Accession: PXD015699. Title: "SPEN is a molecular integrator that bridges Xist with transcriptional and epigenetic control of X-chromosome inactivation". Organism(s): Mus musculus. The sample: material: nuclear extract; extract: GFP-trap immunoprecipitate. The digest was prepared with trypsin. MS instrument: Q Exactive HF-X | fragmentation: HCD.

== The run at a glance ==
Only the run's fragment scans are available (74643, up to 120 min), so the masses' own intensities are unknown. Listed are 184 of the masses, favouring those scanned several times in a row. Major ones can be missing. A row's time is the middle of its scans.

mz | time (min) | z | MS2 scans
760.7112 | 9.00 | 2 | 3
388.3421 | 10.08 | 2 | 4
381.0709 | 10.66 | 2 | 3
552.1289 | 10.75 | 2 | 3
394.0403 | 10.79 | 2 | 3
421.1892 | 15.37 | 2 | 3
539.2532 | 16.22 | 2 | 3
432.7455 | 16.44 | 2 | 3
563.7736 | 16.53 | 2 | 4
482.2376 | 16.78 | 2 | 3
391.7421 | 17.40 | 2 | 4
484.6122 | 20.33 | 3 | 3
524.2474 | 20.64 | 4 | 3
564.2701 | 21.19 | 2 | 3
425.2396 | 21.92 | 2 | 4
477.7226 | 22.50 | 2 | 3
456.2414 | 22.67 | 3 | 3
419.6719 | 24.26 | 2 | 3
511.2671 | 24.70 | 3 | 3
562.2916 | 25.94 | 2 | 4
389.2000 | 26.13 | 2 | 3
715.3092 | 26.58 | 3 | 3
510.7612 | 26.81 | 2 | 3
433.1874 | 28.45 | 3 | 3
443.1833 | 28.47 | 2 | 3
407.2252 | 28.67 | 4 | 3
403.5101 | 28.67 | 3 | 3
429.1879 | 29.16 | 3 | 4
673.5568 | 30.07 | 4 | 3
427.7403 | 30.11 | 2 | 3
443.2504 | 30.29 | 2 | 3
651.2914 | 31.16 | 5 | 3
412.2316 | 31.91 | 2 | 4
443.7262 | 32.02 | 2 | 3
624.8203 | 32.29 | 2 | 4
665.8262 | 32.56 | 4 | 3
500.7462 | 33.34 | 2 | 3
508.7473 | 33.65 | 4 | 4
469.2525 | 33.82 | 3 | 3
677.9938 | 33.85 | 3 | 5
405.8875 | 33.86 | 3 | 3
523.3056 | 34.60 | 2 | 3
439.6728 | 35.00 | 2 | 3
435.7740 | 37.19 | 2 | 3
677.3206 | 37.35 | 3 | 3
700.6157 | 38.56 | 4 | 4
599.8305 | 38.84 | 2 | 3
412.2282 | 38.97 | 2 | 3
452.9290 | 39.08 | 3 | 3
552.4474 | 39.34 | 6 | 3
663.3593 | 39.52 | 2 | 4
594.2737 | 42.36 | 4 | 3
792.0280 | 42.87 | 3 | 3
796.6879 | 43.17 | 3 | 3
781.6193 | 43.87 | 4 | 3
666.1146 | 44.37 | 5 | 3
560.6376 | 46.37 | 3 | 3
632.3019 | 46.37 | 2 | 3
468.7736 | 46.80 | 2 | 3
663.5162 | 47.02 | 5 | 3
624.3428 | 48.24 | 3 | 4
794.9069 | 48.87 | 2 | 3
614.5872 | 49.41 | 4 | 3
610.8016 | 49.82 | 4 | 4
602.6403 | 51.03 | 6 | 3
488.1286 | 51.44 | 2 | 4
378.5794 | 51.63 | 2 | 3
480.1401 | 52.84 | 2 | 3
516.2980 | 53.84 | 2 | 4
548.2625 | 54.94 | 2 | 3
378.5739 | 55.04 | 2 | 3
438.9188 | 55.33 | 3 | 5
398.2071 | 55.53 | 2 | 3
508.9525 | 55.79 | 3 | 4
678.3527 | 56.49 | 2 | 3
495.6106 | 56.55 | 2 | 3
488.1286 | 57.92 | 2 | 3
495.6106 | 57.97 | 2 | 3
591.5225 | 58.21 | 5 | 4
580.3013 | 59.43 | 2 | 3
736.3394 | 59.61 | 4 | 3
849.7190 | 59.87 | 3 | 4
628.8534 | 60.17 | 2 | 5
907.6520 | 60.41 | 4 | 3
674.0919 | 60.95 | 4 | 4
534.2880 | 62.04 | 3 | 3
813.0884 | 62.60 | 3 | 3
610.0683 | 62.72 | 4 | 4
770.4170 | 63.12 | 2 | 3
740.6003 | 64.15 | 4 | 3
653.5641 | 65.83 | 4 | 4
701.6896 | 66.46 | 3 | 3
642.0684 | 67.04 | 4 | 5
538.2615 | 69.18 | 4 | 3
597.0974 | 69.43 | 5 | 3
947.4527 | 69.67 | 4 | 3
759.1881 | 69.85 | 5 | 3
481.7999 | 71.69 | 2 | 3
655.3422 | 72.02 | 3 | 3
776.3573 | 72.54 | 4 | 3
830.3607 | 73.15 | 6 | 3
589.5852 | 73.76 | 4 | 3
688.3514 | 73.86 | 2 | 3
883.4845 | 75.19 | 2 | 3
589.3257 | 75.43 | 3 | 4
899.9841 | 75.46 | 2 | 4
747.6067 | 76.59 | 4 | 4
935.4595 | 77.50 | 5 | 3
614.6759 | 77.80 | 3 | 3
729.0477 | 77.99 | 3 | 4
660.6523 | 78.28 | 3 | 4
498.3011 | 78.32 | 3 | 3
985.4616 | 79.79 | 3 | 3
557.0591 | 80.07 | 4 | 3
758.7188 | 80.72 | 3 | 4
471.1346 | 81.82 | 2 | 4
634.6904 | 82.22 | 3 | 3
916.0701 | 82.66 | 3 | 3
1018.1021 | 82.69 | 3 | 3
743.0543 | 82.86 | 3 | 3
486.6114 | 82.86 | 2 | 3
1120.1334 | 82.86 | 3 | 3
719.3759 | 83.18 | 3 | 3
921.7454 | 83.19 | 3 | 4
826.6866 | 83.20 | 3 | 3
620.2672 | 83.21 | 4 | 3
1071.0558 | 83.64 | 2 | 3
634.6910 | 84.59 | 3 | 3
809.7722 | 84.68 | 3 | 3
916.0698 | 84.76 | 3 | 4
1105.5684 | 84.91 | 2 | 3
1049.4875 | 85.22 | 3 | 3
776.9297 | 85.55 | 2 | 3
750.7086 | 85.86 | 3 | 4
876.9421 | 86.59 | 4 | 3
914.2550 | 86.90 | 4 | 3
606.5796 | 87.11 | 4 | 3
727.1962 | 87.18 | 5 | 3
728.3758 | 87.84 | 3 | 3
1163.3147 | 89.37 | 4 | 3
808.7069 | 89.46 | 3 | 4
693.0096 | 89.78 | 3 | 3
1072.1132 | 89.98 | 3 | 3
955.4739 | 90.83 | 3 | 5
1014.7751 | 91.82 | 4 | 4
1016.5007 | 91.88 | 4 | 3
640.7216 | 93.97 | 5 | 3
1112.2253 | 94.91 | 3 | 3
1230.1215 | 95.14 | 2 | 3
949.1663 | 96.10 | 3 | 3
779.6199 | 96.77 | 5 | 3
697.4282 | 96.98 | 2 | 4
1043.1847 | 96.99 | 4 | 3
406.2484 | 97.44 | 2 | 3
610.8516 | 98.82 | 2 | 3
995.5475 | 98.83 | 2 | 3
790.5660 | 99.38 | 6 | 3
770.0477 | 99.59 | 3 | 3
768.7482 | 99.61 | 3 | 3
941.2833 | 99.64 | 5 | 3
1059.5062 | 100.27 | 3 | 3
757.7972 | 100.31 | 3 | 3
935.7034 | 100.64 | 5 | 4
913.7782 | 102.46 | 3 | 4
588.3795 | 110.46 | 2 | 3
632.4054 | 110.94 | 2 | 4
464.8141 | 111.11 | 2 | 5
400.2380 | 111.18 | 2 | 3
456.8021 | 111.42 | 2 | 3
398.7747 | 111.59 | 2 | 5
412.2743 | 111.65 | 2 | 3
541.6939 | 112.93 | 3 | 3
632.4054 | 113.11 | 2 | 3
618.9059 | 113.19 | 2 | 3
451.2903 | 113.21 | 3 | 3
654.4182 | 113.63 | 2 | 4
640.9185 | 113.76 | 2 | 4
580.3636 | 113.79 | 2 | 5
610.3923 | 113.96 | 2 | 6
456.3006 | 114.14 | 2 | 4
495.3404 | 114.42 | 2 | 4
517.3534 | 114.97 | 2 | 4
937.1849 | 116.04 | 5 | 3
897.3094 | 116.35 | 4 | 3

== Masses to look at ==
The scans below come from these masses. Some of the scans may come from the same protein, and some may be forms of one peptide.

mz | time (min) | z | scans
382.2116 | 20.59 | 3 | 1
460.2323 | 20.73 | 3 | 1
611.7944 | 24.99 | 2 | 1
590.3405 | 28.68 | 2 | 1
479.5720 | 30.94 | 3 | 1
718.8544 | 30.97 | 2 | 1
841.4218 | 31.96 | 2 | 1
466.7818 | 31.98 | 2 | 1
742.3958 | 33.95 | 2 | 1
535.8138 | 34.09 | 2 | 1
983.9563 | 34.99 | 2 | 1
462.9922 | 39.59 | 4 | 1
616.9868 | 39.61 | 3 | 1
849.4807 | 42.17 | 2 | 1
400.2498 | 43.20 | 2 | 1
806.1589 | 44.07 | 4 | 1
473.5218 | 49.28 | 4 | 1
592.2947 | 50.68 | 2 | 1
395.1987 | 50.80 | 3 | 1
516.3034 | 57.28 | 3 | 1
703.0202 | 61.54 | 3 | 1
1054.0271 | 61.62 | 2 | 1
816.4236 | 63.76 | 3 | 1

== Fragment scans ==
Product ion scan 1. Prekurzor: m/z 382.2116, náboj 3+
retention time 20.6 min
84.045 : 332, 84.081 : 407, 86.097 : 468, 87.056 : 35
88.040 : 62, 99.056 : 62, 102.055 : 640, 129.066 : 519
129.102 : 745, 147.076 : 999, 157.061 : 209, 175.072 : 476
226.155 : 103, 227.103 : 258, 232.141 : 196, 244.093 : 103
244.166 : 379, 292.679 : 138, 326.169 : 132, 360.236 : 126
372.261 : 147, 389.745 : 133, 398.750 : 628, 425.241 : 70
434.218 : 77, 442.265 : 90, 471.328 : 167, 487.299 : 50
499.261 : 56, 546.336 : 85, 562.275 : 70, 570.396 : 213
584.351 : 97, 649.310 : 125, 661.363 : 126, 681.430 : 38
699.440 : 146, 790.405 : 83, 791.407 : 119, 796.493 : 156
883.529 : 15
Matched peaks: {"immonium E-H2O": 84.045, "immonium K-NH3": 84.081, "immonium E": 102.055, "y1-H2O": 129.102, "a2": 147.076, "b2-H2O": 157.061, "b2": 175.072, "y2-H2O": 226.155, "int PE": 227.103, "b3-H2O": 244.093, "y2": 244.166, "int PEV": 326.169, "y3": 372.261, "y7-H2O 2+": 389.745, "y7 2+": 398.750, "int PEVV": 425.241, "y8 2+": 442.265, "y4": 471.328, "y5": 570.396, "y6-H2O": 681.430, "y6": 699.440, "y7": 796.493, "y8": 883.529}
Sequence: SSSSPEVVKPK (confidence 0.99)
Source protein: Probable JmjC domain-containing histone demethylation protein 2C (Jmjd1c, Q69ZK6)

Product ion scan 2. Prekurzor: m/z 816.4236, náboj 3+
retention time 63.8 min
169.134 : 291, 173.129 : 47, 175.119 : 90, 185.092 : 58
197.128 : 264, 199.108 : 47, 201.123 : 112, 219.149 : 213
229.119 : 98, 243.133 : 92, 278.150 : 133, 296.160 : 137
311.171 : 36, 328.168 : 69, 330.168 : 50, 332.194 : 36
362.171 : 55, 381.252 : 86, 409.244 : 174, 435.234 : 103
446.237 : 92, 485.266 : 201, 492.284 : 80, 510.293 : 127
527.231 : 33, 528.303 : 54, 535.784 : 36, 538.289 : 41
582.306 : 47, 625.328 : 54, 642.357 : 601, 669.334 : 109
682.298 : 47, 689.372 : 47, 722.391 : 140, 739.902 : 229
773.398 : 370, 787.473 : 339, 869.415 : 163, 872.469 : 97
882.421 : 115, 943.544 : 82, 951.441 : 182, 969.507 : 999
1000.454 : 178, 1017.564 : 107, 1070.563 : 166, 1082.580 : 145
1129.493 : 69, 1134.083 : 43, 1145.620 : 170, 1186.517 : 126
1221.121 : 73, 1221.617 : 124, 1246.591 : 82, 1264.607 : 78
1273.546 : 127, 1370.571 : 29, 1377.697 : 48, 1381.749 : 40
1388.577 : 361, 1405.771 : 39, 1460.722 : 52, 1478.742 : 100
Matched peaks: {"int PV-CO": 169.134, "int SL-CO": 173.129, "int SP": 185.092, "int PV": 197.128, "int PT": 199.108, "int SL": 201.123, "int PPT-H2O": 278.150, "int PPT": 296.160, "int PVN": 311.171, "int PVM": 328.168, "y4": 332.194, "int PPTL": 409.244, "y5": 446.237, "y10 2+": 485.266, "int PPTLT": 510.293, "y11 2+": 535.784, "y7-NH3": 625.328, "y7": 642.357, "b6": 682.298, "y15 2+": 739.902, "y8": 773.398, "y9": 872.469, "b8": 882.421, "b9-H2O": 951.441, "y10": 969.507, "y11": 1070.563, "b12-H2O": 1246.591, "b12": 1264.607, "b13": 1377.697, "y14": 1381.749, "b14-H2O": 1460.722, "b14": 1478.742}
Sequence: KESSYSSLSPPTLTPVMPVNAGGK (confidence 0.99)
Source protein: Probable JmjC domain-containing histone demethylation protein 2C (Jmjd1c, Q69ZK6)

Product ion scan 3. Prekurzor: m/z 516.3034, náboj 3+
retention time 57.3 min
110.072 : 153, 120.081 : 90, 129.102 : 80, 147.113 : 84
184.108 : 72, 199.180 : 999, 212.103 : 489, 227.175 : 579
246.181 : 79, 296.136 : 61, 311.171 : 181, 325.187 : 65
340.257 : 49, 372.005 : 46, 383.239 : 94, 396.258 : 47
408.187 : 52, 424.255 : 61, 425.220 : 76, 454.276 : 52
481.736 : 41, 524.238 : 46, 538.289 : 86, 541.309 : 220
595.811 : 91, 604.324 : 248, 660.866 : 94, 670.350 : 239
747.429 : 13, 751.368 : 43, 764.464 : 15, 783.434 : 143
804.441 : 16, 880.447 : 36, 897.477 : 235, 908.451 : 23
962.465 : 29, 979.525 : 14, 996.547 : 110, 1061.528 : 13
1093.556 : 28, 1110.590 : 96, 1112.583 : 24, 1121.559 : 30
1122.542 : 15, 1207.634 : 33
Matched peaks: {"immonium H": 110.072, "y1-H2O": 129.102, "y1": 147.113, "int PN-CO": 184.108, "a2": 199.180, "int PN": 212.103, "b2": 227.175, "y2": 246.181, "int SAH": 296.136, "int PNV": 311.171, "int LPN": 325.187, "b3": 340.257, "y3": 383.239, "int LPNV": 424.255, "y4": 454.276, "y5": 541.309, "y11-NH3 2+": 595.811, "y11 2+": 604.324, "y12 2+": 660.866, "y6": 670.350, "b7": 764.464, "y7": 783.434, "y8-NH3": 880.447, "y8": 897.477, "y9-NH3": 979.525, "y9": 996.547, "y10-NH3": 1093.556, "y10": 1110.590, "y11": 1207.634}
Sequence: IILPNVNLESAHVK (confidence 0.99)
Source protein: Probable JmjC domain-containing histone demethylation protein 2C (Jmjd1c, Q69ZK6)

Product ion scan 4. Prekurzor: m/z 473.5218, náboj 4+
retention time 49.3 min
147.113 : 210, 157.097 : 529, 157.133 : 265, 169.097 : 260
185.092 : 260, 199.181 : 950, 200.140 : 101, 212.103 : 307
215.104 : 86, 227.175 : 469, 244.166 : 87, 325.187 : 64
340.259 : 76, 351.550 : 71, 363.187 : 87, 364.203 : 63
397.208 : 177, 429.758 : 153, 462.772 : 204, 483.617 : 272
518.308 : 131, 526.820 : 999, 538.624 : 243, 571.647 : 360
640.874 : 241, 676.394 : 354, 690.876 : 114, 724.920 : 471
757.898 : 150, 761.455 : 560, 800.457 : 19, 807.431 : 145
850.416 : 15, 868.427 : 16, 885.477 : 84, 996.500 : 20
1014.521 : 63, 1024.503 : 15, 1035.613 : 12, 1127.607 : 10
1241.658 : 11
Relative to scan 3, the neutral mass is about 344.17 Da heavier. The peaks in common include scan 3's b2, b3 and y1. Moved by the same mass: scan 3's y5 to 885.477 (y8 here), y6 to 1014.521 (y9 here), y7 to 1127.607 (y10 here), y8 to 1241.658 (y11 here).
Matched peaks: {"y1": 147.113, "a2": 199.181, "b2": 227.175, "int LPN": 325.187, "b3": 340.259, "y3": 363.187, "y6 2+": 364.203, "y8": 885.477, "y9-H2O": 996.500, "y9": 1014.521, "y10": 1127.607, "y11": 1241.658}
Sequence: IILPNVNLESAHVKSEK (confidence 0.99)
Source protein: Probable JmjC domain-containing histone demethylation protein 2C (Jmjd1c, Q69ZK6)

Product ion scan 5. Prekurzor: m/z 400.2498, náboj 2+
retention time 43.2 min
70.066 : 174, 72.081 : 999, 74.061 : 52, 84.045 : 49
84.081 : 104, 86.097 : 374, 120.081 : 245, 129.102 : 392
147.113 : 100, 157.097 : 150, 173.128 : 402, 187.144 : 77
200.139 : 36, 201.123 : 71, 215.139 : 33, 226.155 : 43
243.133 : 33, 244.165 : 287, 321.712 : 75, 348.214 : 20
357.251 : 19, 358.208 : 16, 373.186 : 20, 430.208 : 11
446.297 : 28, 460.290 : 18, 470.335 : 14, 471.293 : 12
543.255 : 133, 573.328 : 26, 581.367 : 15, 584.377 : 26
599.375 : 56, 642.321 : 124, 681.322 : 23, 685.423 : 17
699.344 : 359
Matched peaks: {"immonium P": 70.066, "immonium V": 72.081, "a1": 74.061, "immonium E-H2O": 84.045, "immonium K-NH3": 84.081, "immonium L/I": 86.097, "y1-H2O": 129.102, "y1": 147.113, "a2": 173.128, "b2": 201.123, "int EL-CO": 215.139, "y2-H2O": 226.155, "int EL": 243.133, "y2": 244.165, "y3": 357.251, "y4": 470.335, "y5-H2O": 581.367, "y5": 599.375}
Sequence: TVELLPK (confidence 0.99)
Source protein: Probable JmjC domain-containing histone demethylation protein 2C (Jmjd1c, Q69ZK6)

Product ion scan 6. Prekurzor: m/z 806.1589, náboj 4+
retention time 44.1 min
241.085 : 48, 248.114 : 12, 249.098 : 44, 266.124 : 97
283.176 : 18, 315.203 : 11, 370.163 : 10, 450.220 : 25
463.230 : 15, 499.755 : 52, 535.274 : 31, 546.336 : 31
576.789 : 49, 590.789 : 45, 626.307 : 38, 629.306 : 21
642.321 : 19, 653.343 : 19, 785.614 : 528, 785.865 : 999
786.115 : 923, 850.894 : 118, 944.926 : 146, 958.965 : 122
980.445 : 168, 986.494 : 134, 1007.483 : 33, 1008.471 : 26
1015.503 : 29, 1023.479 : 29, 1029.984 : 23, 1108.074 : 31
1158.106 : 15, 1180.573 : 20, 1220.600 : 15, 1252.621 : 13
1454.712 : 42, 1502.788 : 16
Matched peaks: {"b2-H2O": 248.114, "b2-NH3": 249.098, "b2": 266.124, "b12 2+": 653.343, "y17 2+": 958.965, "b9": 1007.483, "y18 2+": 1015.503, "y20 2+": 1108.074, "y11": 1220.600, "y13": 1454.712}
Sequence: HQPESESLVGKIPDHLPHQSASHSVTTFR (confidence 0.60)
Source protein: Probable JmjC domain-containing histone demethylation protein 2C (Jmjd1c, Q69ZK6), if the peptide is right

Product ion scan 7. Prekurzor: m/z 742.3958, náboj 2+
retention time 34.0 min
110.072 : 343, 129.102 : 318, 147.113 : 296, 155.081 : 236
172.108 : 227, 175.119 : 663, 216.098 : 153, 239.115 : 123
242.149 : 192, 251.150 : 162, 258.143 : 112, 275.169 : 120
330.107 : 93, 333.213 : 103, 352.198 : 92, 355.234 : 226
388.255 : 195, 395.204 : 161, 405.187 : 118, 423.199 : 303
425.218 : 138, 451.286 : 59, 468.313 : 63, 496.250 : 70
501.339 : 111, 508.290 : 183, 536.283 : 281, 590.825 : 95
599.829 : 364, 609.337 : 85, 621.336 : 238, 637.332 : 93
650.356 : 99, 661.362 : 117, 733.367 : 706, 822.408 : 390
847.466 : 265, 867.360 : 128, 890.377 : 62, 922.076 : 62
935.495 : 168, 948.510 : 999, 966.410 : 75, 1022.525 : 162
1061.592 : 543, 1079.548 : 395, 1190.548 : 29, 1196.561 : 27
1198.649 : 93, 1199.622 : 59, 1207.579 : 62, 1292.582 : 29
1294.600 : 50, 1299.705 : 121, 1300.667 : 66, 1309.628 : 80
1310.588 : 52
Matched peaks: {"immonium H": 110.072, "y1": 175.119, "int TN": 216.098, "int TH": 239.115, "int HL": 251.150, "a3": 258.143, "int THL": 352.198, "a4": 395.204, "b4-H2O": 405.187, "b4": 423.199, "a5": 508.290, "b5": 536.283, "y11-H2O 2+": 590.825, "y11 2+": 599.829, "a6": 609.337, "b6": 637.332, "y12 2+": 650.356, "y6": 661.362, "y8": 847.466, "y9": 948.510, "y10": 1061.592, "y11": 1198.649, "y12": 1299.705}
Sequence: SPTHLTVSSTNALR (confidence 0.99)
Source protein: Probable JmjC domain-containing histone demethylation protein 2C (Jmjd1c, Q69ZK6)

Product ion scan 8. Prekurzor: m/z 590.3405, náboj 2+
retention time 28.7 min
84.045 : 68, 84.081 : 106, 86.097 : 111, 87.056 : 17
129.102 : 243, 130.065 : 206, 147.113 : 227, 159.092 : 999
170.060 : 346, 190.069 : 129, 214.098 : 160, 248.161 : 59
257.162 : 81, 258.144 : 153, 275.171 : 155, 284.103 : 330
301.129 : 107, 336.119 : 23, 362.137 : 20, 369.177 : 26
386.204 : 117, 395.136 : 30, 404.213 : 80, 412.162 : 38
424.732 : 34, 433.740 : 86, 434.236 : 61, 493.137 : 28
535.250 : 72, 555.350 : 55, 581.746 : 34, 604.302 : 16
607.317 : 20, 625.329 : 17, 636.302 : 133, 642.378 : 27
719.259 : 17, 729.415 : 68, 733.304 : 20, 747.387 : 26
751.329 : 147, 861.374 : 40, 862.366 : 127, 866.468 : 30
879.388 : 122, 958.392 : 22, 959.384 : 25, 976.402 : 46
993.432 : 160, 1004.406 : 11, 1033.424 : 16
Matched peaks: {"immonium K-NH3": 84.081, "immonium L/I": 86.097, "y1-H2O": 129.102, "y1": 147.113, "y2": 248.161, "y8-H2O 2+": 424.732, "y8 2+": 433.740, "y5": 555.350, "b6-H2O": 607.317, "b6": 625.329, "y6": 642.378, "y7": 729.415, "y8": 866.468}
Sequence: ITVHSSPPLTK (confidence 0.90)
Source protein: Probable JmjC domain-containing histone demethylation protein 2C (Jmjd1c, Q69ZK6)
Probable co-eluting peptide: WNQDTMEQK (2+), giving y2 275.171, b2 301.129, y3 404.213, y4 535.250, y5 636.302, y6 751.329, y7 879.388, y8 993.432

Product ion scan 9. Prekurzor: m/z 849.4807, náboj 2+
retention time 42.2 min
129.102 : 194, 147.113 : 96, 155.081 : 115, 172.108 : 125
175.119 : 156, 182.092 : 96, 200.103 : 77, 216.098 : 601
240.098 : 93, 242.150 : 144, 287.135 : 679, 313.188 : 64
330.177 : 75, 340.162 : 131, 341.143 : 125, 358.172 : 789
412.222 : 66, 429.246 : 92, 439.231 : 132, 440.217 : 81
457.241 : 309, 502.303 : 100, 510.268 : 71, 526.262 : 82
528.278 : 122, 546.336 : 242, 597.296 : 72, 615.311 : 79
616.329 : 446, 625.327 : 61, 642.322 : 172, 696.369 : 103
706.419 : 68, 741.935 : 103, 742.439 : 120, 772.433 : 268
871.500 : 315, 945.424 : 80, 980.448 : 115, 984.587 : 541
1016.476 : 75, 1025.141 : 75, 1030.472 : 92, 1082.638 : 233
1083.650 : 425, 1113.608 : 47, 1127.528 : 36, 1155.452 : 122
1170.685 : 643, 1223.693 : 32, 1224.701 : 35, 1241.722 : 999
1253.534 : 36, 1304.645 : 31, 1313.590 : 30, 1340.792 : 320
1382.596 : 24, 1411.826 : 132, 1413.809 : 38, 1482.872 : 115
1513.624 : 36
Matched peaks: {"y1-H2O": 129.102, "y1": 147.113, "int QA-CO": 172.108, "int QA": 200.103, "b2": 216.098, "int AAV": 242.150, "b3": 287.135, "int AAVA": 313.188, "a4": 330.177, "b4-H2O": 340.162, "b4-NH3": 341.143, "b4": 358.172, "a5": 429.246, "b5-H2O": 439.231, "b5-NH3": 440.217, "b5": 457.241, "b6-H2O": 510.268, "b6": 528.278, "b7-H2O": 597.296, "b7": 615.311, "y6": 616.329, "b8-H2O": 696.369, "y14 2+": 706.419, "y15 2+": 741.935, "y15 2+ isotope": 742.439, "y7": 772.433, "y8": 871.500, "y9": 984.587, "b11": 1082.638, "y10": 1083.650, "y11": 1170.685, "y12-NH3": 1224.701, "y12": 1241.722, "y13": 1340.792, "y14": 1411.826, "y15": 1482.872}
Sequence: SQAAVASVIVRPPSSTK (confidence 0.99)
Source protein: Probable JmjC domain-containing histone demethylation protein 2C (Jmjd1c, Q69ZK6)

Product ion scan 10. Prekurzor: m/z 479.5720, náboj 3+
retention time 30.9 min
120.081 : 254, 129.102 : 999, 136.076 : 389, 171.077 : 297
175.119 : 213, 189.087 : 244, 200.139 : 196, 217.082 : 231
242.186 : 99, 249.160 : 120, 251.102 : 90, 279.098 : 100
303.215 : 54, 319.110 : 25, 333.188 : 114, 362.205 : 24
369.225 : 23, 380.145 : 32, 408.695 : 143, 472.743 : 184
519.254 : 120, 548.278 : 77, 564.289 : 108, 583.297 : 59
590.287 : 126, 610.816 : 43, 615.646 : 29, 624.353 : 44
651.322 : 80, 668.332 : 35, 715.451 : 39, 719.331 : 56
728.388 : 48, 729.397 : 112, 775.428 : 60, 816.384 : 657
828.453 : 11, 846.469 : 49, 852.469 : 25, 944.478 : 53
Matched peaks: {"immonium Y": 136.076, "y1": 175.119, "a2": 189.087, "b2": 217.082, "int LK": 242.186, "int DY-CO": 251.102, "int DY": 279.098, "y3": 333.188, "b3": 380.145, "y8 2+": 408.695, "y9 2+": 472.743, "y5": 519.254, "y6": 590.287, "y11 2+": 610.816, "y12 2+": 668.332, "y7": 719.331, "y8": 816.384, "y9": 944.478}
Sequence: TDYLKPEAGETGR (confidence 0.99)
Source protein: Probable JmjC domain-containing histone demethylation protein 2C (Jmjd1c, Q69ZK6)

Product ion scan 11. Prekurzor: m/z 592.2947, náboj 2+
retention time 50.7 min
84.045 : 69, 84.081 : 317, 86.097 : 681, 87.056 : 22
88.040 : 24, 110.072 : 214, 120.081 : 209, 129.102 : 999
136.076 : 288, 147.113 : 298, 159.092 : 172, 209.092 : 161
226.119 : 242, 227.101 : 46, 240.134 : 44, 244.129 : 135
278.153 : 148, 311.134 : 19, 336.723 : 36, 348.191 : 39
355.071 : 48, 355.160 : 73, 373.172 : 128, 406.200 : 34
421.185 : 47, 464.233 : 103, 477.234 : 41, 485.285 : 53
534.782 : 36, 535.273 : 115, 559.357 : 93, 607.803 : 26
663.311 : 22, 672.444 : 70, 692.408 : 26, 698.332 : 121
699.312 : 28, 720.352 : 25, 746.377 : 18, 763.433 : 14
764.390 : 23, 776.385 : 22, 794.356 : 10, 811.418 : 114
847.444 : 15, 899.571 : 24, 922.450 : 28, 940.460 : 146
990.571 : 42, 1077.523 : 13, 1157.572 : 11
Matched peaks: {"immonium E-H2O": 84.045, "immonium K-NH3": 84.081, "immonium L/I": 86.097, "a1": 88.040, "y1-H2O": 129.102, "immonium Y": 136.076, "y1": 147.113, "immonium W": 159.092, "b2-H2O": 226.119, "b2-NH3": 227.101, "b2": 244.129, "y2": 278.153, "int LYA": 348.191, "b3-H2O": 355.160, "b3": 373.172, "int ELY": 406.200, "int YAW": 421.185, "y3": 464.233, "int ELYA": 477.234, "y8 2+": 534.782, "y4": 535.273, "y5": 698.332, "b6": 720.352, "y6": 811.418, "y7-H2O": 922.450, "y7": 940.460}
Sequence: DKELYAWMK (confidence 0.99)
Source protein: Probable JmjC domain-containing histone demethylation protein 2C (Jmjd1c, Q69ZK6)

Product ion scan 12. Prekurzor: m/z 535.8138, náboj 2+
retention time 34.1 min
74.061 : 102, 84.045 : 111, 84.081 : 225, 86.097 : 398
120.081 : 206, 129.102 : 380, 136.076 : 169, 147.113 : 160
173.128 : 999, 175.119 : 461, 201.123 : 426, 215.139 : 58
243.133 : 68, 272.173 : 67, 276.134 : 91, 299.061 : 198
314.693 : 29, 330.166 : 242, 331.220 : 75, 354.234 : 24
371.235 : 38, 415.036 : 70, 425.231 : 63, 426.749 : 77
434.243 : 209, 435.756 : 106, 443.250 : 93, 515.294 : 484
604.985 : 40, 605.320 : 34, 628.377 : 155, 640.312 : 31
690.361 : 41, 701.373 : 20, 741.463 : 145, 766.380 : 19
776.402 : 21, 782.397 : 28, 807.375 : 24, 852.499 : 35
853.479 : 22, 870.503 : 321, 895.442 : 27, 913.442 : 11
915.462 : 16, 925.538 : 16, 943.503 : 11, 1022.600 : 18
Relative to scan 5, this peptide measures about 271.13 Da heavier. The peaks in common include scan 5's b2. Shifted by that mass: that scan's y2 to 515.294 (y4 here), y3 to 628.377 (y5 here), y4 to 741.463 (y6 here), y5 to 870.503 (y7 here).
Matched peaks: {"a1": 74.061, "immonium E-H2O": 84.045, "immonium K-NH3": 84.081, "immonium L/I": 86.097, "a2": 173.128, "y1": 175.119, "b2": 201.123, "int EL-CO": 215.139, "int EL": 243.133, "y5 2+": 314.693, "b3": 330.166, "y6 2+": 371.235, "y7-H2O 2+": 426.749, "y7 2+": 435.756, "b4": 443.250, "y4": 515.294, "y5": 628.377, "y6": 741.463, "y7-H2O": 852.499, "y7-NH3": 853.479, "y7": 870.503}
Sequence: TVELLPKDR (confidence 0.99)
Source protein: Probable JmjC domain-containing histone demethylation protein 2C (Jmjd1c, Q69ZK6)

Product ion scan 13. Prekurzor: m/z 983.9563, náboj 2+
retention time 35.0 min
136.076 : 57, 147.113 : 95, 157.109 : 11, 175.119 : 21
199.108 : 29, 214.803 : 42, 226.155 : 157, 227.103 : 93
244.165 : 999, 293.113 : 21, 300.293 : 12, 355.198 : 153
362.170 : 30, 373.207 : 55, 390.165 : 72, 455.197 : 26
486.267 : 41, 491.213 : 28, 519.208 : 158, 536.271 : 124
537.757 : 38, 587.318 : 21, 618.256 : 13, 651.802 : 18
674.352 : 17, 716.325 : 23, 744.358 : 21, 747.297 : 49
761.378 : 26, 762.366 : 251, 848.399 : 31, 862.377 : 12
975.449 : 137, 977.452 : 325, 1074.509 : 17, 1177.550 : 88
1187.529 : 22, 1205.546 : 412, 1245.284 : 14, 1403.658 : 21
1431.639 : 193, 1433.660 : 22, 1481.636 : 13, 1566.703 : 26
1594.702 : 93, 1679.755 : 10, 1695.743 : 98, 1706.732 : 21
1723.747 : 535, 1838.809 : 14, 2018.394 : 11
Matched peaks: {"immonium Y": 136.076, "y1": 147.113, "int EP-CO": 199.108, "y2-H2O": 226.155, "int EP": 227.103, "y2": 244.165, "int EY": 293.113, "y3-H2O": 355.198, "y3": 373.207, "int PEY": 390.165, "int EPMP": 455.197, "b4": 486.267, "int PEYE": 519.208, "y4": 536.271, "b10 2+": 537.757, "b5": 587.318, "int PMPEY": 618.256, "b12 2+": 651.802, "b6": 674.352, "b13 2+": 716.325, "b7-NH3": 744.358, "int PMPEYE": 747.297, "b7": 761.378, "y6": 762.366, "b15 2+": 862.377, "precursor-NH3 2+": 975.449, "b9": 977.452, "b10": 1074.509, "a11": 1177.550, "b11-H2O": 1187.529, "b11": 1205.546, "b13": 1431.639, "y13": 1481.636, "a14": 1566.703, "b14": 1594.702, "a15": 1695.743, "b15-NH3": 1706.732, "b15": 1723.747}
Sequence: RVTETSSSEPMPEYEPK (confidence 0.99)
Source protein: Probable JmjC domain-containing histone demethylation protein 2C (Jmjd1c, Q69ZK6)

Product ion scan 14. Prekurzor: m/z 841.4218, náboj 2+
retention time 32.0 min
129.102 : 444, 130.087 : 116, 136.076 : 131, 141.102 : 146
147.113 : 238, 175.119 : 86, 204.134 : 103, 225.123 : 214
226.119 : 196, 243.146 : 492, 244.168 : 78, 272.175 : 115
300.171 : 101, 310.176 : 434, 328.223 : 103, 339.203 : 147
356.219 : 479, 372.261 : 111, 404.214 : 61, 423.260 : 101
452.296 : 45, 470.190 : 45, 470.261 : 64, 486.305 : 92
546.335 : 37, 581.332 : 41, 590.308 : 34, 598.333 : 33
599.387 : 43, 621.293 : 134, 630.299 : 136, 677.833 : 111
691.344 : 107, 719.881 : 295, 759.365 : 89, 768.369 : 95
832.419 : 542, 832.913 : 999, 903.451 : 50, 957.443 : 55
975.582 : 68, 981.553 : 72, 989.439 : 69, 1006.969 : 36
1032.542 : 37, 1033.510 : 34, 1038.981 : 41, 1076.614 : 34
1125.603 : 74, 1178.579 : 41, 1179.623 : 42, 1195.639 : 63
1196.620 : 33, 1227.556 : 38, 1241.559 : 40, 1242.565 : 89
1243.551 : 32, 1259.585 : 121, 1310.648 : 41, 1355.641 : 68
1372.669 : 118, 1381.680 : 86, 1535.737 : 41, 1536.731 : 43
Matched peaks: {"y1-H2O": 129.102, "y1-NH3": 130.087, "immonium Y": 136.076, "y1": 147.113, "y2": 310.176, "y7-H2O 2+": 404.214, "y3": 423.260, "b4-NH3": 470.190, "b11-H2O 2+": 621.293, "b11 2+": 630.299, "b12-H2O 2+": 677.833, "y12 2+": 719.881, "b13-H2O 2+": 759.365, "b13 2+": 768.369, "precursor-H2O 2+": 832.419, "precursor-NH3 2+": 832.913, "y10": 1195.639, "b11-NH3": 1242.565, "b11": 1259.585, "y11": 1310.648, "b12-NH3": 1355.641, "b12": 1372.669, "b13": 1535.737, "b13 isotope": 1536.731}
Sequence: QDKDVDRSVSEIYK (confidence 0.99)
Source protein: Probable JmjC domain-containing histone demethylation protein 2C (Jmjd1c, Q69ZK6)

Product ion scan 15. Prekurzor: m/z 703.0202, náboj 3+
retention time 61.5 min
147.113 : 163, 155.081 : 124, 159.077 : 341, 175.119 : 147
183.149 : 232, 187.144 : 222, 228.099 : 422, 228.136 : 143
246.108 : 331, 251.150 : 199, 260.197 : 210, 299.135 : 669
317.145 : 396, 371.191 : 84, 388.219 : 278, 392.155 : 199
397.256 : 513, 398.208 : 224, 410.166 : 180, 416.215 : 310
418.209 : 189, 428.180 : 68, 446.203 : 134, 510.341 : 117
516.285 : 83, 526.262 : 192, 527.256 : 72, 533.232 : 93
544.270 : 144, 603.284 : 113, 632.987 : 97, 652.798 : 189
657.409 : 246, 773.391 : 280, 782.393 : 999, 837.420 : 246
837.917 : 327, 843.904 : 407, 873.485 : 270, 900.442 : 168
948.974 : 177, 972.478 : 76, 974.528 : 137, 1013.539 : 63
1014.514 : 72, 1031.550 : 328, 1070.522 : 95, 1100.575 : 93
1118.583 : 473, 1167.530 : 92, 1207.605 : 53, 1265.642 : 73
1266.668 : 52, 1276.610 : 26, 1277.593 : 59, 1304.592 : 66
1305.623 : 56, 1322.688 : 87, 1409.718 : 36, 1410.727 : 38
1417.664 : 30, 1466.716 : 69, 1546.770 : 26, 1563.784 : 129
Matched peaks: {"y1": 147.113, "int PG": 155.081, "b2": 159.077, "b3-H2O": 228.099, "int VQ": 228.136, "b3": 246.108, "int IH": 251.150, "y2": 260.197, "b4-H2O": 299.135, "b4": 317.145, "a5": 388.219, "y3": 397.256, "b5-H2O": 398.208, "b5": 416.215, "int PGSGF": 446.203, "y4": 510.341, "y9 2+": 516.285, "b6-H2O": 526.262, "int PGSGFS": 533.232, "b6": 544.270, "y5": 657.409, "y15-H2O 2+": 773.391, "y15 2+": 782.393, "y16-H2O 2+": 837.420, "y16-NH3 2+": 837.917, "y7": 873.485, "y8": 974.528, "y9-H2O": 1013.539, "y9-NH3": 1014.514, "y9": 1031.550, "y10-H2O": 1100.575, "y10": 1118.583, "y11": 1265.642, "y12": 1322.688, "y13": 1409.718, "y13 isotope": 1410.727, "y14": 1466.716, "y15-NH3": 1546.770, "y15": 1563.784}
Sequence: TGSAVQPGSGFSGTTDFIHLK (confidence 0.99)
Source protein: Probable JmjC domain-containing histone demethylation protein 2C (Jmjd1c, Q69ZK6)

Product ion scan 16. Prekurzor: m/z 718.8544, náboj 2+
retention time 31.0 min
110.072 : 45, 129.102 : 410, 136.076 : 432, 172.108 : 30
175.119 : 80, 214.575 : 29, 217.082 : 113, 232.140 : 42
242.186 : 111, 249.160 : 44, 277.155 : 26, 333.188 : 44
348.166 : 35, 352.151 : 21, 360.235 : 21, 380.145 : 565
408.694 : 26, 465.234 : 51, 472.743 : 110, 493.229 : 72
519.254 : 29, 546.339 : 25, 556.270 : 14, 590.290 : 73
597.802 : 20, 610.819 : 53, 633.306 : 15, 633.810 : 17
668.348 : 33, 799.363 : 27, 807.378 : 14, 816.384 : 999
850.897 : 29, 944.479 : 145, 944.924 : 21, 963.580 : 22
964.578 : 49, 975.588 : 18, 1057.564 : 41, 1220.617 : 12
Same neutral mass as scan 10, in a different charge state and at about the same time. The peaks in common include that scan's y3, y5, y6, y8, y8 2+, y9, y9 2+ and y11 2+.
Matched peaks: {"immonium Y": 136.076, "y1": 175.119, "b2": 217.082, "y2": 232.140, "int LK": 242.186, "int YL-CO": 249.160, "int YL": 277.155, "y3": 333.188, "a3": 352.151, "b3": 380.145, "y8 2+": 408.694, "a4": 465.234, "y9 2+": 472.743, "b4": 493.229, "y5": 519.254, "y6": 590.290, "y11 2+": 610.819, "y8-NH3": 799.363, "y8": 816.384, "y9": 944.479, "y10": 1057.564, "y11": 1220.617}
Sequence: TDYLKPEAGETGR (confidence 0.99)
Source protein: Probable JmjC domain-containing histone demethylation protein 2C (Jmjd1c, Q69ZK6)

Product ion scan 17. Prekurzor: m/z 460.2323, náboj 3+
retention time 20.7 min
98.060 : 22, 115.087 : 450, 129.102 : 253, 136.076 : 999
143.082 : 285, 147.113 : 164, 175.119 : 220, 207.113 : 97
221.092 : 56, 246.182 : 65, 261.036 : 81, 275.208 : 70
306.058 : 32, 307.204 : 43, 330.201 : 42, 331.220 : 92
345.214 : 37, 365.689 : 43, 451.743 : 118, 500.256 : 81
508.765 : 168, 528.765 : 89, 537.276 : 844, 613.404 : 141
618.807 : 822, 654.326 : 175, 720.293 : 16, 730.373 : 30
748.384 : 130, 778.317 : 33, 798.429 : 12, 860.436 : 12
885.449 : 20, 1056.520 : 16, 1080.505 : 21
Matched peaks: {"a2": 115.087, "immonium Y": 136.076, "b2": 143.082, "y1": 175.119, "int YG": 221.092, "y2": 331.220, "y8 2+": 451.743, "y4-NH3": 500.256, "y9 2+": 508.765, "y10-NH3 2+": 528.765, "y10 2+": 537.276, "y11 2+": 618.807, "y12 2+": 654.326, "y7-NH3": 798.429, "y8-NH3": 885.449, "y10-NH3": 1056.520}
Sequence: AAYGNSQAVGERR (confidence 0.99)
Source protein: Probable JmjC domain-containing histone demethylation protein 2C (Jmjd1c, Q69ZK6)

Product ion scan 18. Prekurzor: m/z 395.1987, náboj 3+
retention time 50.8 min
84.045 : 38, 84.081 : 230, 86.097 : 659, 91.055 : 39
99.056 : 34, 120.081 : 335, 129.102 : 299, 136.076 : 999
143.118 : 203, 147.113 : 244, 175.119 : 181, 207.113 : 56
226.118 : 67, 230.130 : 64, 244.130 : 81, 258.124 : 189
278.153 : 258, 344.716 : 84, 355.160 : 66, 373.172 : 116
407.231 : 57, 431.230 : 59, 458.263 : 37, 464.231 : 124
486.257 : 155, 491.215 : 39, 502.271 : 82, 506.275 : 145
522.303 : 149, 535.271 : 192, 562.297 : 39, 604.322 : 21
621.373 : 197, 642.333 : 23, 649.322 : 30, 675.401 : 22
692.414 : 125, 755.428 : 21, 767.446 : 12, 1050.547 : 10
The same neutral mass as scan 11, at another charge and at about the same time. Recurring here: that scan's b2, b3, y1, y2, y3 and y4.
Matched peaks: {"immonium E-H2O": 84.045, "immonium K-NH3": 84.081, "immonium L/I": 86.097, "y1-H2O": 129.102, "immonium Y": 136.076, "y1": 147.113, "b2-H2O": 226.118, "int AW-CO": 230.130, "b2": 244.130, "int AW": 258.124, "y2": 278.153, "b3-H2O": 355.160, "b3": 373.172, "a4": 458.263, "y3": 464.231, "b4": 486.257, "y4": 535.271, "b5": 649.322, "y8-H2O": 1050.547}
Sequence: DKELYAWMK (confidence 0.99)
Source protein: Probable JmjC domain-containing histone demethylation protein 2C (Jmjd1c, Q69ZK6)

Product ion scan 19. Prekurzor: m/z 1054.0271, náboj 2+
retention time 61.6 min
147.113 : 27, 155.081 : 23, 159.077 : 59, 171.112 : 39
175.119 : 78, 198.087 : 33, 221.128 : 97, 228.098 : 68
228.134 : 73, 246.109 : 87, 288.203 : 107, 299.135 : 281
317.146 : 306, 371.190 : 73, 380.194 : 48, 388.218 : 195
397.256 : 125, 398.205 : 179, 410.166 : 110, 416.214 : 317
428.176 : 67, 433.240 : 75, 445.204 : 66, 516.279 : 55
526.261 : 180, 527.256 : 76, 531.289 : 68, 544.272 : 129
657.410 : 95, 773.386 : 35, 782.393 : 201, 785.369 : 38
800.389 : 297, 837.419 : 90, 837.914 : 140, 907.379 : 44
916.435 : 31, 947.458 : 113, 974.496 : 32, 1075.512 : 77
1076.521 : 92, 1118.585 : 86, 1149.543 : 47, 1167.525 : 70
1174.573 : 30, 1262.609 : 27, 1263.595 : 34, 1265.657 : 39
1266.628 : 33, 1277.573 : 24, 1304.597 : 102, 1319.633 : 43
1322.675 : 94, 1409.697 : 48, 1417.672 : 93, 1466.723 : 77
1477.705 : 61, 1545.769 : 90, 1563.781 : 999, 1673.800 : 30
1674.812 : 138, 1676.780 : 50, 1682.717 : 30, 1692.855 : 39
The same neutral mass as scan 15, at another charge and at about the same time. Recurring here: that scan's y5, y10, y11, y12, y13, y14, y15 and y15 2+.
Matched peaks: {"y1": 147.113, "int PG": 155.081, "b2": 159.077, "int AV": 171.112, "b3-H2O": 228.098, "int VQ": 228.134, "b3": 246.109, "b4-H2O": 299.135, "b4": 317.146, "a5": 388.218, "y3": 397.256, "b5-H2O": 398.205, "b5": 416.214, "a6": 516.279, "b6-H2O": 526.261, "b6": 544.272, "y5": 657.410, "y15-H2O 2+": 773.386, "y15 2+": 782.393, "y16-H2O 2+": 837.419, "y16-NH3 2+": 837.914, "y10": 1118.585, "y11": 1265.657, "y12": 1322.675, "y13": 1409.697, "y14": 1466.723, "y15-H2O": 1545.769, "y15": 1563.781, "y16-NH3": 1674.812}
Sequence: TGSAVQPGSGFSGTTDFIHLK (confidence 0.99)
Source protein: Probable JmjC domain-containing histone demethylation protein 2C (Jmjd1c, Q69ZK6)
Probable co-eluting peptide: TFSGSVSHLGESNSYQGTGSVQFPGDQDLR (3+), giving y1 175.119, y2 288.203, y4 531.289, y7 800.389, y8 947.458, y9 1075.512

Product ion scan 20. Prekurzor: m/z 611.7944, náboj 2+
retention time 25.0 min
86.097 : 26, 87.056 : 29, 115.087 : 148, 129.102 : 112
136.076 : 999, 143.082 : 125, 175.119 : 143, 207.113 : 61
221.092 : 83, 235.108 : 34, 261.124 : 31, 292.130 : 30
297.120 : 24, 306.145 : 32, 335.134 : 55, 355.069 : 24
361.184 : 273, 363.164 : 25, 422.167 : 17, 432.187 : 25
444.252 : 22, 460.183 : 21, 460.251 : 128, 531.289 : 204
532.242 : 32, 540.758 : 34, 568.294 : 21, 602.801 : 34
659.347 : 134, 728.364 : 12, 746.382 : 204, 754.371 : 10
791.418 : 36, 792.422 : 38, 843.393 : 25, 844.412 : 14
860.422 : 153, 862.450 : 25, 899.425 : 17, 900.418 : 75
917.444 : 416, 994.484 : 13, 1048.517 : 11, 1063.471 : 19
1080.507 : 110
Compared with scan 17, the neutral mass is about 156.10 Da lighter. Recurring here: scan 17's b2 and y1. Shifted by that mass, divided by the ion's charge: that scan's y11 2+ to 540.758 (y10 2+ here).
Matched peaks: {"immonium N": 87.056, "a2": 115.087, "immonium Y": 136.076, "b2": 143.082, "y1": 175.119, "int AY-CO": 207.113, "int YG": 221.092, "int AY": 235.108, "int AYG": 292.130, "b3": 306.145, "int YGN": 335.134, "y3": 361.184, "b4": 363.164, "int YGNS": 422.167, "b5-NH3": 460.183, "y4": 460.251, "y5": 531.289, "y10-NH3 2+": 532.242, "y10 2+": 540.758, "y6": 659.347, "y7-H2O": 728.364, "y7": 746.382, "y8-NH3": 843.393, "y8": 860.422, "y9-NH3": 900.418, "y9": 917.444, "y10": 1080.507}
Sequence: AAYGNSQAVGER (confidence 0.99)
Source protein: Probable JmjC domain-containing histone demethylation protein 2C (Jmjd1c, Q69ZK6)

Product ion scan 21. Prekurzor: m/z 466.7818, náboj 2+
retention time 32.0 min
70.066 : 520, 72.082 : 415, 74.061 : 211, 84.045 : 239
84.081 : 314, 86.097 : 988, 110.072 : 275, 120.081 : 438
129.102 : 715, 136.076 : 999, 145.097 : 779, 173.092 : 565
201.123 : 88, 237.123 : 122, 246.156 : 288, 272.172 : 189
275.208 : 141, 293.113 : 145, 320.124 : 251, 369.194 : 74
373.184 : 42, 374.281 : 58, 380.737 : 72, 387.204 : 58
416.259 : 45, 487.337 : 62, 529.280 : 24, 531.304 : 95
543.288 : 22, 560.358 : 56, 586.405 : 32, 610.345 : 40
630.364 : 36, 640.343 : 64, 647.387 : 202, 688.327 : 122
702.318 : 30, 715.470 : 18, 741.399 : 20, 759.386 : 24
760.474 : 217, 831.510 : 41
Matched peaks: {"immonium V": 72.082, "a1": 74.061, "immonium K-NH3": 84.081, "immonium L/I": 86.097, "y1-H2O": 129.102, "a2": 145.097, "b2": 173.092, "int LS": 201.123, "y4-NH3 2+": 272.172, "y2": 275.208, "int LSW-H2O": 369.194, "y3": 374.281, "y6 2+": 380.737, "int LSW": 387.204, "y7 2+": 416.259, "y4": 560.358, "y5-NH3": 630.364, "b6-H2O": 640.343, "y5": 647.387, "y6": 760.474, "y7": 831.510}
Sequence: TALSWVKK (confidence 0.99)
Source protein: Probable JmjC domain-containing histone demethylation protein 2C (Jmjd1c, Q69ZK6)

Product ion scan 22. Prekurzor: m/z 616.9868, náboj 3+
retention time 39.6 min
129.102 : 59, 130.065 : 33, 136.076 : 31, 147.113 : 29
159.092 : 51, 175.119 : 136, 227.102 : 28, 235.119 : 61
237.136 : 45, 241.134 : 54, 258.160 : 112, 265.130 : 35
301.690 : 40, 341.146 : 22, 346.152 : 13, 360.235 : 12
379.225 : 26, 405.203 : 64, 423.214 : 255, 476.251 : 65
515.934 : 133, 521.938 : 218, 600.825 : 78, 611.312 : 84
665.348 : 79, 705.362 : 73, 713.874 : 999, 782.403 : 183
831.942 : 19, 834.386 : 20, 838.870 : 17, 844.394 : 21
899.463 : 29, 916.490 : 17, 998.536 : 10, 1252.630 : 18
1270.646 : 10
Matched peaks: {"immonium W": 159.092, "y1": 175.119, "int PE": 227.102, "int HP": 235.119, "int VH": 237.136, "a2": 258.160, "y5 2+": 301.690, "int PEN": 341.146, "b3-H2O": 405.203, "b3": 423.214, "y13 3+": 476.251, "y14 3+": 521.938, "y11 2+": 600.825, "precursor-NH3 3+": 611.312, "y12 2+": 665.348, "y13-NH3 2+": 705.362, "y13 2+": 713.874, "y14 2+": 782.403, "y15 2+": 831.942, "b7": 834.386, "y8-NH3": 899.463, "y8": 916.490, "y9-NH3": 998.536}
Sequence: WVHPENAVNAEASLRR (confidence 0.99)
Source protein: Probable JmjC domain-containing histone demethylation protein 2C (Jmjd1c, Q69ZK6)

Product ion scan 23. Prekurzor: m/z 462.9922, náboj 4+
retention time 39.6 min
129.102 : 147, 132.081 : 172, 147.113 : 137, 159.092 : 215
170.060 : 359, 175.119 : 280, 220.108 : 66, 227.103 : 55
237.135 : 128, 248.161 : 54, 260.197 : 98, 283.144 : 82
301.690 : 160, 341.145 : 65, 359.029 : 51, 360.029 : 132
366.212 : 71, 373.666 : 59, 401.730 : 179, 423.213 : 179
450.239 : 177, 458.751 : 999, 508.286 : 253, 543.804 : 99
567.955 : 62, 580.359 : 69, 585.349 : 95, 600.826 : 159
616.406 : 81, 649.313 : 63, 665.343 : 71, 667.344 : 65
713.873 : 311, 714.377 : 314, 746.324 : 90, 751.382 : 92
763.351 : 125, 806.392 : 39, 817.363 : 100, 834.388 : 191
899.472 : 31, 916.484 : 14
Same neutral mass as scan 22, at another charge and at about the same time. Recurring here: that scan's b3, b7, y1, y5 2+, y11 2+, y12 2+ and y13 2+.
Matched peaks: {"immonium W": 159.092, "y1": 175.119, "int PE": 227.103, "int VH": 237.135, "y5 2+": 301.690, "int PEN": 341.145, "y6 2+": 366.212, "b6-NH3 2+": 373.666, "y7 2+": 401.730, "b3": 423.213, "y8-NH3 2+": 450.239, "y8 2+": 458.751, "y9 2+": 508.286, "y10 2+": 543.804, "y5-NH3": 585.349, "y11 2+": 600.826, "b5": 649.313, "y12 2+": 665.343, "y13 2+": 713.873, "y13 2+ isotope": 714.377, "b6-NH3": 746.324, "b6": 763.351, "a7": 806.392, "b7-NH3": 817.363, "b7": 834.388, "y8-NH3": 899.472}
Sequence: WVHPENAVNAEASLRR (confidence 0.99)
Source protein: Probable JmjC domain-containing histone demethylation protein 2C (Jmjd1c, Q69ZK6)

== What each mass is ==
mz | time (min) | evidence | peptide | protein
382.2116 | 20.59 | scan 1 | SSSSPEVVKPK | Jmjd1c
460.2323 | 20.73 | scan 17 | AAYGNSQAVGERR | Jmjd1c
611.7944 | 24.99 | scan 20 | AAYGNSQAVGER | Jmjd1c
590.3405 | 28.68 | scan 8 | ITVHSSPPLTK | Jmjd1c
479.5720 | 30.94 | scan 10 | TDYLKPEAGETGR | Jmjd1c
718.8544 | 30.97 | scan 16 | TDYLKPEAGETGR | Jmjd1c
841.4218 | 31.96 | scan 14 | QDKDVDRSVSEIYK | Jmjd1c
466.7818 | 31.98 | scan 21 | TALSWVKK | Jmjd1c
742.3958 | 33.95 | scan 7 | SPTHLTVSSTNALR | Jmjd1c
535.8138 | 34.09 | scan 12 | TVELLPKDR | Jmjd1c
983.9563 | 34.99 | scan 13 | RVTETSSSEPMPEYEPK | Jmjd1c
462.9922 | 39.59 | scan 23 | WVHPENAVNAEASLRR | Jmjd1c
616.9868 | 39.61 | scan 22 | WVHPENAVNAEASLRR | Jmjd1c
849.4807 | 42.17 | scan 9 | SQAAVASVIVRPPSSTK | Jmjd1c
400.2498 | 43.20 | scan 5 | TVELLPK | Jmjd1c
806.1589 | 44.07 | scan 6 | HQPESESLVGKIPDHLPHQSASHSVTTFR (uncertain) | Jmjd1c, if the peptide is right
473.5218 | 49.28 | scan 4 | IILPNVNLESAHVKSEK | Jmjd1c
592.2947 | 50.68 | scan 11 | DKELYAWMK | Jmjd1c
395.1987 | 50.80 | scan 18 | DKELYAWMK | Jmjd1c
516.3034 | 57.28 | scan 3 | IILPNVNLESAHVK | Jmjd1c
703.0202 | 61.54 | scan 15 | TGSAVQPGSGFSGTTDFIHLK | Jmjd1c
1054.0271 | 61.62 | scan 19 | TGSAVQPGSGFSGTTDFIHLK | Jmjd1c
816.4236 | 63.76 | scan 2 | KESSYSSLSPPTLTPVMPVNAGGK | Jmjd1c

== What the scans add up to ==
- Scans 1, 2, 3, 4, 5, 7, 8, 9, 10, 11, 12, 13, 14, 15, 16, 17, 18, 19, 20, 21, 22 and 23: 18 peptides of Probable JmjC domain-containing histone demethylation protein 2C (Jmjd1c, Q69ZK6). These scans cover residues 205-221, 309-317, 457-467, 479-491, 702-717, 757-767, 879-892, 996-1009, 1031-1054, 1109-1125, 1151-1180, 1274-1294, 1633-1640 and 1693-1701 of its 2350 residues. Scan 6 may belong here too.